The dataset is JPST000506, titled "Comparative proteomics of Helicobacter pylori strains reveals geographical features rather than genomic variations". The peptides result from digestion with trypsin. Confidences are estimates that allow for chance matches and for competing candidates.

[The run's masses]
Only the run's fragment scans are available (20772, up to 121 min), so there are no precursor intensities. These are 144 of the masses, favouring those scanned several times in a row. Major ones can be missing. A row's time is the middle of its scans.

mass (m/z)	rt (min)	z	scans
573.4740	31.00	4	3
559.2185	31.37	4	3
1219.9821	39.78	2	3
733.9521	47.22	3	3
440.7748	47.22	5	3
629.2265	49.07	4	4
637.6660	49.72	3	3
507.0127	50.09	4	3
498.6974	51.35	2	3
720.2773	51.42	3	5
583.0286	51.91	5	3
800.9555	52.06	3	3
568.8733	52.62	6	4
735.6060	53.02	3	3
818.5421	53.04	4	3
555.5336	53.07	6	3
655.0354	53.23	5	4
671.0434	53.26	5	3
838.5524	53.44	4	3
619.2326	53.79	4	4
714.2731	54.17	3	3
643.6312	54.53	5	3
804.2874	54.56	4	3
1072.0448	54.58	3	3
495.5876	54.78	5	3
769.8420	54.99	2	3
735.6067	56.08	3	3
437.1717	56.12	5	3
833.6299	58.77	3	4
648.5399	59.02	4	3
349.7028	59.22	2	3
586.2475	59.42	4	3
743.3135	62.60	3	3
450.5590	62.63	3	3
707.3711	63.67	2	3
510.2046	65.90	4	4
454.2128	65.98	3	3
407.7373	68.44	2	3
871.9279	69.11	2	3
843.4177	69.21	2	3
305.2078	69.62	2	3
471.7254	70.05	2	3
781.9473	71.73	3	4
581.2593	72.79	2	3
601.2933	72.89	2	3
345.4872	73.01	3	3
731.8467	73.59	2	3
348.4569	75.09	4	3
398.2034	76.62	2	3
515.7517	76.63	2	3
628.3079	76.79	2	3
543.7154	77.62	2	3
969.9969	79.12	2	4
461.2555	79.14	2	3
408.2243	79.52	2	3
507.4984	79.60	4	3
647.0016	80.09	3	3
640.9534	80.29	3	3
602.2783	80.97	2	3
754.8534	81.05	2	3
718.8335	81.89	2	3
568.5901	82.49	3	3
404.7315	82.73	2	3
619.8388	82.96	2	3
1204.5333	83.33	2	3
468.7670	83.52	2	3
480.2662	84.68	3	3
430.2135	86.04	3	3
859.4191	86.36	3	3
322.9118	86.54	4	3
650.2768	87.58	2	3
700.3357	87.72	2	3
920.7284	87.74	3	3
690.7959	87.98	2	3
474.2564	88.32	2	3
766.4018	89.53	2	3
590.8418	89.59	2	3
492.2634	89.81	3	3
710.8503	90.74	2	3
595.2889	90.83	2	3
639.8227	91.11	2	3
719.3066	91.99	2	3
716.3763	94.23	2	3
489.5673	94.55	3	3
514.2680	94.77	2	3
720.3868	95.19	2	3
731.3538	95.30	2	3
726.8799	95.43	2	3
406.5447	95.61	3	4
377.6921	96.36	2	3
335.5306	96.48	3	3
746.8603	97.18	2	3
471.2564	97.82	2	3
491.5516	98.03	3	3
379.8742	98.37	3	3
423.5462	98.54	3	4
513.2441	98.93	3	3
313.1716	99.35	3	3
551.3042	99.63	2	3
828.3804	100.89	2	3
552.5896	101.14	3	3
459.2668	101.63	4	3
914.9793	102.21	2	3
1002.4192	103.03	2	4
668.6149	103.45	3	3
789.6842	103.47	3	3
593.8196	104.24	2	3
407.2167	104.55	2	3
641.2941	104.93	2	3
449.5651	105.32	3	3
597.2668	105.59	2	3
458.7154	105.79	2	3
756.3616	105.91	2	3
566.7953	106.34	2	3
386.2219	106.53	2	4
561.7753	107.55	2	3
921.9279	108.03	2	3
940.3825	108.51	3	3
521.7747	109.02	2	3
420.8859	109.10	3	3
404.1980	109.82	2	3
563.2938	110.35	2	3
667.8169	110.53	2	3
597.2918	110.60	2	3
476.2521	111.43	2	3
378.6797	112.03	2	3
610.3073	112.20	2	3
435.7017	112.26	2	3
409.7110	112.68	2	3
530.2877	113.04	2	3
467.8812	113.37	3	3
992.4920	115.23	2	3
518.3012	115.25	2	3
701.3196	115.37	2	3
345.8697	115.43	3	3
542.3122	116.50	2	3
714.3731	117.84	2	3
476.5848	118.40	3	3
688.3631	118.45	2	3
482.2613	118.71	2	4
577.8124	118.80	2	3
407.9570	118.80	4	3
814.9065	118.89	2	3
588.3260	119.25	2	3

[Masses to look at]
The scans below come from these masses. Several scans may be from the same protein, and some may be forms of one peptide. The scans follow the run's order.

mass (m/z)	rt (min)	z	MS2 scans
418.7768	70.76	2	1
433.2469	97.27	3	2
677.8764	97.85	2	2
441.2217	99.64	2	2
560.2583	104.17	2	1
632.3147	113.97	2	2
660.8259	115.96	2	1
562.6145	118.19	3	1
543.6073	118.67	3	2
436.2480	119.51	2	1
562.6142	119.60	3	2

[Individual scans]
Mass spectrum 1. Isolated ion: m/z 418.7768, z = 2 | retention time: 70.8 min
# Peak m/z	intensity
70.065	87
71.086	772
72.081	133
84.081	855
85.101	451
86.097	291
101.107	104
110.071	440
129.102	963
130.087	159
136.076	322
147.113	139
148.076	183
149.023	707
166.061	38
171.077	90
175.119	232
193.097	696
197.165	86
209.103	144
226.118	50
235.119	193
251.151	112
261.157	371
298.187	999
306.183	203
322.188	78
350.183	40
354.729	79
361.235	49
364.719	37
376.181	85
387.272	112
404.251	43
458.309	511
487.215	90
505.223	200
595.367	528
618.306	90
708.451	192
Best candidate: KLHAIVR
Confidence: high, 99%
Annotated peaks: 175.12 -> y1 | 387.27 -> y3 | 458.31 -> y4 | 595.37 -> y5 | 298.19 -> y5++ | 708.45 -> y6 | 354.73 -> y6++ | 361.24 -> b3-H2O | 101.11 -> a1 | 322.19 -> LHA internal | 72.08 -> immonium V | 84.08 -> immonium K-NH3 | 86.10 -> immonium L/I | 110.07 -> immonium H

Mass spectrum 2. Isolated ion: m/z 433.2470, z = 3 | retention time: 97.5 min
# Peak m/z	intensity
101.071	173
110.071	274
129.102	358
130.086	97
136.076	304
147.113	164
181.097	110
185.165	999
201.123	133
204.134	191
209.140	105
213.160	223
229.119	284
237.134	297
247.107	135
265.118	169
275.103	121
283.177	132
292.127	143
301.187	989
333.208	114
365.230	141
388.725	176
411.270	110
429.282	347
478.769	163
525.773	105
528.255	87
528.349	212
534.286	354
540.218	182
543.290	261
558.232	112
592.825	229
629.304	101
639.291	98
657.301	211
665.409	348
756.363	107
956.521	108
Best candidate: IVEYQHVKPGK
Confidence: high, 99%
Annotated peaks: 147.11 -> y1 | 204.13 -> y2 | 301.19 -> y3 | 429.28 -> y4 | 528.35 -> y5 | 665.41 -> y6 | 333.21 -> y6++ | 478.77 -> y8++ | 543.29 -> y9++ | 592.83 -> y10++ | 213.16 -> b2 | 129.10 -> y1-H2O | 130.09 -> y1-NH3 | 283.18 -> y3-H2O | 411.27 -> y4-H2O | 388.73 -> y7-NH3++ | 534.29 -> y9-H2O++ | 185.17 -> a2 | 201.12 -> VE-CO internal | 209.14 -> HV-CO internal | 229.12 -> VE internal | 237.13 -> HV internal | 292.13 -> YQ internal | 365.23 -> HVK internal | 528.26 -> YQHV internal | 558.23 -> EYQH internal | 101.07 -> immonium Q | 110.07 -> immonium H | 136.08 -> immonium Y

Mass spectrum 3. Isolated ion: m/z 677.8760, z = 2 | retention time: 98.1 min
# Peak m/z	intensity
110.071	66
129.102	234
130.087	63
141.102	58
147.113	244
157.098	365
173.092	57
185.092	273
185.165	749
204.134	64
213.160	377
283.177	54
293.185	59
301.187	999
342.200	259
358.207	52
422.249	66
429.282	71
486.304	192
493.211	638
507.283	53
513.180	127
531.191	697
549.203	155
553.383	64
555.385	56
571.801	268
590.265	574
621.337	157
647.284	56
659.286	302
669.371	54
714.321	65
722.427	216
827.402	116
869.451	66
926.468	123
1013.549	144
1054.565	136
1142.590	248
Compared with scan 2, the neutral mass is about 57.02 Da heavier. The peaks in common include scan 2's b2, y1, y2, y3 and y4. Shifted by that mass, divided by the ion's charge: scan 2's y6 to 722.43, y8++ to 507.28, y9++ to 571.80, y10++ to 621.34.
Best candidate: IVEYQH(cam)VKPGK
Confidence: medium, 65%
Alternative assignments: IVEYQHVK(cam)PGK [very low, 10%]
Annotated peaks (top candidate): 147.11 -> y1 | 204.13 -> y2 | 301.19 -> y3 | 429.28 -> y4 | 722.43 -> y6 | 1013.55 -> y8 | 507.28 -> y8++ | 1142.59 -> y9 | 571.80 -> y9++ | 621.34 -> y10++ | 213.16 -> b2 | 342.20 -> b3 | 827.40 -> b6 | 926.47 -> b7 | 1054.57 -> b8 | 129.10 -> y1-H2O | 130.09 -> y1-NH3 | 283.18 -> y3-H2O | 185.17 -> a2 | 669.37 -> precursor-NH3++ | 422.25 -> H(cam)VK internal | 110.07 -> immonium H

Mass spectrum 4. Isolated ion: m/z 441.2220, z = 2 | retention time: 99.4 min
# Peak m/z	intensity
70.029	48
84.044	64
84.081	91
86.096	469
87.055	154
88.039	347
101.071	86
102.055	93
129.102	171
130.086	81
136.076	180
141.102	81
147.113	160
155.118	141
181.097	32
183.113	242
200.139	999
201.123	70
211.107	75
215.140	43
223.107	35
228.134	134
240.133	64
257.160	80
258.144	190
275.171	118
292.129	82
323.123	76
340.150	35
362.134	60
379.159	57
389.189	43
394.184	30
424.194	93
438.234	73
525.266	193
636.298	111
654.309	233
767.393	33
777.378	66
Best candidate: NLESYQK
Confidence: high, 99%
Annotated peaks: 147.11 -> y1 | 275.17 -> y2 | 438.23 -> y3 | 525.27 -> y4 | 654.31 -> y5 | 767.39 -> y6 | 228.13 -> b2 | 129.10 -> y1-H2O | 130.09 -> y1-NH3 | 257.16 -> y2-H2O | 258.14 -> y2-NH3 | 636.30 -> y5-H2O | 211.11 -> b2-NH3 | 340.15 -> b3-NH3 | 87.06 -> a1 | 200.14 -> a2 | 292.13 -> YQ internal | 379.16 -> SYQ internal | 84.04 -> immonium E-H2O | 84.08 -> immonium K-NH3 | 86.10 -> immonium L/I | 101.07 -> immonium Q | 102.06 -> immonium E | 136.08 -> immonium Y

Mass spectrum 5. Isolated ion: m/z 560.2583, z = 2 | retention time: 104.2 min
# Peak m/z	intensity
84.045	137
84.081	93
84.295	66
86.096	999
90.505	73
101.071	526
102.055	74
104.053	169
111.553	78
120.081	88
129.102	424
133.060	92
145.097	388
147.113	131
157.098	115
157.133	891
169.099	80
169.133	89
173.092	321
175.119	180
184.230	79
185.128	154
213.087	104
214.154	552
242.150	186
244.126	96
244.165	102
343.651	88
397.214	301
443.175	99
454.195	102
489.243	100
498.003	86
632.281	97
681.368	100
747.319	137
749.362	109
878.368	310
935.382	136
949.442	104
Best candidate: ALGMDQGNE(cam)K
Confidence: very low, 20%
Alternative assignments: ALGMD(cam)QGNEK [very low, 15%]
Annotated peaks (top candidate): 147.11 -> y1 | 747.32 -> y6 | 878.37 -> y7 | 935.38 -> y8 | 185.13 -> b2 | 242.15 -> b3 | 129.10 -> y1-H2O | 157.13 -> a2 | 214.15 -> a3 | 84.05 -> immonium Q-NH3 | 84.08 -> immonium K-NH3 | 86.10 -> immonium L/I | 101.07 -> immonium Q | 104.05 -> immonium M

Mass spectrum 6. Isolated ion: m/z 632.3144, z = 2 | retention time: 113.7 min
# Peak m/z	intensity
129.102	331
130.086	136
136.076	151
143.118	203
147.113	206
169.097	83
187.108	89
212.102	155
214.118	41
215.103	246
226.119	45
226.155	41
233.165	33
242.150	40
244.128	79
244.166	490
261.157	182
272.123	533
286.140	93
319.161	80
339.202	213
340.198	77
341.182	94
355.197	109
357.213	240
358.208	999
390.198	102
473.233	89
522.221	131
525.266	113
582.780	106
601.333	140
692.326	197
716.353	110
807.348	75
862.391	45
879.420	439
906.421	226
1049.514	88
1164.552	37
Best candidate: VDGIYDKDPNK
Confidence: high, 99%
Annotated peaks: 147.11 -> y1 | 261.16 -> y2 | 358.21 -> y3 | 473.23 -> y4 | 601.33 -> y5 | 716.35 -> y6 | 879.42 -> y7 | 525.27 -> y9++ | 1164.55 -> y10 | 582.78 -> y10++ | 215.10 -> b2 | 272.12 -> b3 | 906.42 -> b8 | 129.10 -> y1-H2O | 130.09 -> y1-NH3 | 340.20 -> y3-H2O | 341.18 -> y3-NH3 | 862.39 -> y7-NH3 | 187.11 -> a2 | 244.13 -> a3 | 212.10 -> PN internal | 286.14 -> DGI internal | 522.22 -> YDKD internal | 136.08 -> immonium Y

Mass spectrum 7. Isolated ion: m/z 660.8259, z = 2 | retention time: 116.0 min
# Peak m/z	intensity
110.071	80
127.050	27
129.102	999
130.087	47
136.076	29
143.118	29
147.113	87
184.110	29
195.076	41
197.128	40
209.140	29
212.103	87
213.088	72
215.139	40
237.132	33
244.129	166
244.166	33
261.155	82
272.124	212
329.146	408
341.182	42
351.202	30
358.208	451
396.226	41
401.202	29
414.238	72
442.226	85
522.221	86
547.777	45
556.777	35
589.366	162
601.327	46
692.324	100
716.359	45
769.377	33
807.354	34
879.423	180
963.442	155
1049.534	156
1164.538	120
Relative to scan 6, this peptide measures about 57.02 Da heavier. Recurring here: scan 6's y1, y2, y3, y5, y6, y7 and y10. Shifted by that mass: that scan's b2 to 272.12, b3 to 329.15, b8 to 963.44.
Best candidate: (cam)-VDGIYDKDPNK
Confidence: fairly high, 90%
Annotated peaks: 147.11 -> y1 | 261.16 -> y2 | 358.21 -> y3 | 601.33 -> y5 | 716.36 -> y6 | 879.42 -> y7 | 1049.53 -> y9 | 1164.54 -> y10 | 272.12 -> b2 | 329.15 -> b3 | 442.23 -> b4 | 963.44 -> b8 | 130.09 -> y1-NH3 | 341.18 -> y3-NH3 | 129.10 -> a1 | 244.13 -> a2 | 184.11 -> PN-CO internal | 212.10 -> PN internal | 213.09 -> DP internal | 522.22 -> YDKD internal | 136.08 -> immonium Y

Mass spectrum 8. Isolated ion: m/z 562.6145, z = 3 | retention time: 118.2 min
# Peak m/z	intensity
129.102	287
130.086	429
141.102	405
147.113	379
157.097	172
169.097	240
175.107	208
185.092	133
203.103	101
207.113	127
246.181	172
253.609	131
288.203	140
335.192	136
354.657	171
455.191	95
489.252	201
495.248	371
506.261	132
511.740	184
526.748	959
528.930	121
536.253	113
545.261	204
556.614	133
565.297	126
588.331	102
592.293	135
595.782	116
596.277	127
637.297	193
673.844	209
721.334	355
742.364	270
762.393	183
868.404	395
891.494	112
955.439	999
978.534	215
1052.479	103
Best candidate: TTHSSH(cam)SGGLVSTMVK
Confidence: medium, 65%
Alternative assignments: TTH(cam)SSHSGGLVSTMVK [very low, 10%]
Annotated peaks (top candidate): 147.11 -> y1 | 246.18 -> y2 | 565.30 -> y5 | 891.49 -> y9 | 978.53 -> y10 | 673.84 -> y13++ | 742.36 -> y14++ | 495.25 -> y14+++ | 528.93 -> y15+++ | 203.10 -> b2 | 354.66 -> b6++ | 455.19 -> b9++ | 511.74 -> b10++ | 129.10 -> y1-H2O | 130.09 -> y1-NH3 | 185.09 -> b2-H2O | 595.78 -> b12-H2O++ | 175.11 -> a2 | 556.61 -> precursor-H2O+++

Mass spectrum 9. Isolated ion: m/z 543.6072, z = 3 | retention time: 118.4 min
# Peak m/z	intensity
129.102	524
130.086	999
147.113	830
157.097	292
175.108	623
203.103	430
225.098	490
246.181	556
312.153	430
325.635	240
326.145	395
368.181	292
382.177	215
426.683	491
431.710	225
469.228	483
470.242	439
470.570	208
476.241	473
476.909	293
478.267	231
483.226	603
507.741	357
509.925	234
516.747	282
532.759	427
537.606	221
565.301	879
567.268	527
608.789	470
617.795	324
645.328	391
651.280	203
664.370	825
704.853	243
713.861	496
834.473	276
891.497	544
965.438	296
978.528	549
Best candidate: TTHSSHSGGLVSTMVK
Confidence: high, 99%
Annotated peaks: 147.11 -> y1 | 246.18 -> y2 | 478.27 -> y4 | 565.30 -> y5 | 664.37 -> y6 | 834.47 -> y8 | 891.50 -> y9 | 978.53 -> y10 | 645.33 -> y13++ | 713.86 -> y14++ | 476.24 -> y14+++ | 509.93 -> y15+++ | 203.10 -> b2 | 651.28 -> b6 | 326.15 -> b6++ | 426.68 -> b9++ | 965.44 -> b10 | 483.23 -> b10++ | 532.76 -> b11++ | 129.10 -> y1-H2O | 130.09 -> y1-NH3 | 704.85 -> y14-H2O++ | 567.27 -> b12-H2O++ | 617.80 -> b13-H2O++ | 175.11 -> a2 | 537.61 -> precursor-H2O+++ | 225.10 -> HS internal

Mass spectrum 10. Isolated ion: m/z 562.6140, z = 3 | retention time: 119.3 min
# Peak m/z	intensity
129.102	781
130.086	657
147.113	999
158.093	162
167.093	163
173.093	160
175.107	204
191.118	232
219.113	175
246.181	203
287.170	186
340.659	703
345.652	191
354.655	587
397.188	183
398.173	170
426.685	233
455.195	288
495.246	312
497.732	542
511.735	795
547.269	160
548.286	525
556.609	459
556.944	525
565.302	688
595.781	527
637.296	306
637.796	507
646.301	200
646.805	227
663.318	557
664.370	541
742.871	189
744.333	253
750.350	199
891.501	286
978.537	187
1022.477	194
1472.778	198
Best candidate: TTH(cam)SSHSGGLVSTMVK
Confidence: very low, 35%
Alternative assignments: (cam)-TTHSSHSGGLVSTMVK [very low, 25%]; TTHSSH(cam)SGGLVSTMVK [very low, 10%]
Annotated peaks (top candidate): 147.11 -> y1 | 246.18 -> y2 | 565.30 -> y5 | 664.37 -> y6 | 891.50 -> y9 | 978.54 -> y10 | 495.25 -> y14+++ | 397.19 -> b3 | 354.66 -> b6++ | 398.17 -> b7++ | 426.69 -> b8++ | 455.20 -> b9++ | 1022.48 -> b10 | 511.74 -> b10++ | 129.10 -> y1-H2O | 130.09 -> y1-NH3 | 345.65 -> b6-H2O++ | 595.78 -> b12-H2O++ | 646.30 -> b13-H2O++ | 175.11 -> a2 | 556.61 -> precursor-H2O+++ | 556.94 -> precursor-NH3+++ | 646.81 -> b13-H2O++ iso1

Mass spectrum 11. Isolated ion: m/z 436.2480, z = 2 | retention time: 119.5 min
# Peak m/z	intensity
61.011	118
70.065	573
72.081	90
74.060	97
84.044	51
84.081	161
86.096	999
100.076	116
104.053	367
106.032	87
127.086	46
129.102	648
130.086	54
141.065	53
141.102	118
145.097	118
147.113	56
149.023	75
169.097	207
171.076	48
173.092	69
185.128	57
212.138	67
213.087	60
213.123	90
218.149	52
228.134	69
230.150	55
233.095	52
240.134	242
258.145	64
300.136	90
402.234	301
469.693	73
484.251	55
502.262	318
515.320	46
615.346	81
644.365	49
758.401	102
Best candidate: INELPSAK
Confidence: high, 99%
Annotated peaks: 147.11 -> y1 | 218.15 -> y2 | 402.23 -> y4 | 515.32 -> y5 | 644.37 -> y6 | 758.40 -> y7 | 228.13 -> b2 | 129.10 -> y1-H2O | 130.09 -> y1-NH3 | 70.07 -> immonium P | 84.04 -> immonium E-H2O | 84.08 -> immonium K-NH3 | 86.10 -> immonium L/I

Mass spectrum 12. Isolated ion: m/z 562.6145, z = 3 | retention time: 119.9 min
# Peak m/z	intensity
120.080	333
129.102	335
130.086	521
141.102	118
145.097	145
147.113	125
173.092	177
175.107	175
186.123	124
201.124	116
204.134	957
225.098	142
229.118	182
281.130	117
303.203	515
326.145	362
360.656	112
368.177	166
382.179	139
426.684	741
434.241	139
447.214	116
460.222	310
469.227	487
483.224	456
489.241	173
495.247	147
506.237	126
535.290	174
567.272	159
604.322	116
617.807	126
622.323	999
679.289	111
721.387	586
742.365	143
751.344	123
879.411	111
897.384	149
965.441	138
Best candidate: TTHSSHSGGLVSTMVK(cam)
Confidence: low, 40%
Alternative assignments: TTHSSHSGGLVSTM(cam)VK [very low, 25%]
Annotated peaks (top candidate): 204.13 -> y1 | 303.20 -> y2 | 434.24 -> y3 | 535.29 -> y4 | 622.32 -> y5 | 721.39 -> y6 | 742.37 -> y14++ | 495.25 -> y14+++ | 326.15 -> b6++ | 426.68 -> b9++ | 965.44 -> b10 | 483.22 -> b10++ | 186.12 -> y1-H2O | 360.66 -> b7-H2O++ | 567.27 -> b12-H2O++ | 175.11 -> a2 | 225.10 -> HS internal

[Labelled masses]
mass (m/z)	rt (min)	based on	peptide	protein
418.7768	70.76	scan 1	KLHAIVR	gatB
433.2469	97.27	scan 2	IVEYQHVKPGK	efp
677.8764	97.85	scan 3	IVEYQH(cam)VKPGK (uncertain)	efp, if the peptide is right
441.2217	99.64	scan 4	NLESYQK	hpaA
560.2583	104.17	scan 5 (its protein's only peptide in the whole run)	ALGMDQGNE(cam)K (only a guess)	Plasminogen-binding N-terminal domain-containing protein (A0AAE7PB67), if the peptide is right (rests on one peptide)
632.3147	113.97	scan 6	VDGIYDKDPNK	pyrH
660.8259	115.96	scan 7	(cam)-VDGIYDKDPNK	pyrH
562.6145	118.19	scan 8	TTHSSH(cam)SGGLVSTMVK (uncertain)	hpaA, if the peptide is right
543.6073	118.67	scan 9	TTHSSHSGGLVSTMVK	hpaA
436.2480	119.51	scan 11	INELPSAK	gatB
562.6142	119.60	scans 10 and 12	TTHSSHSGGLVSTMVK(cam) (only a guess)	hpaA, if the peptide is right

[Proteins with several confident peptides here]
- Scans 1 and 11: 2 peptides of Aspartyl/glutamyl-tRNA(Asn/Gln) amidotransferase subunit B (gatB, O25372). These scans cover residues 169-175 and 294-301 of its 474 residues.
- Scans 4 and 9: 2 peptides of Neuraminyllactose-binding hemagglutinin (hpaA, Q48261). These scans cover residues 196-211 and 243-249 of its 260 residues. Scans 8, 10 and 12 may belong here too.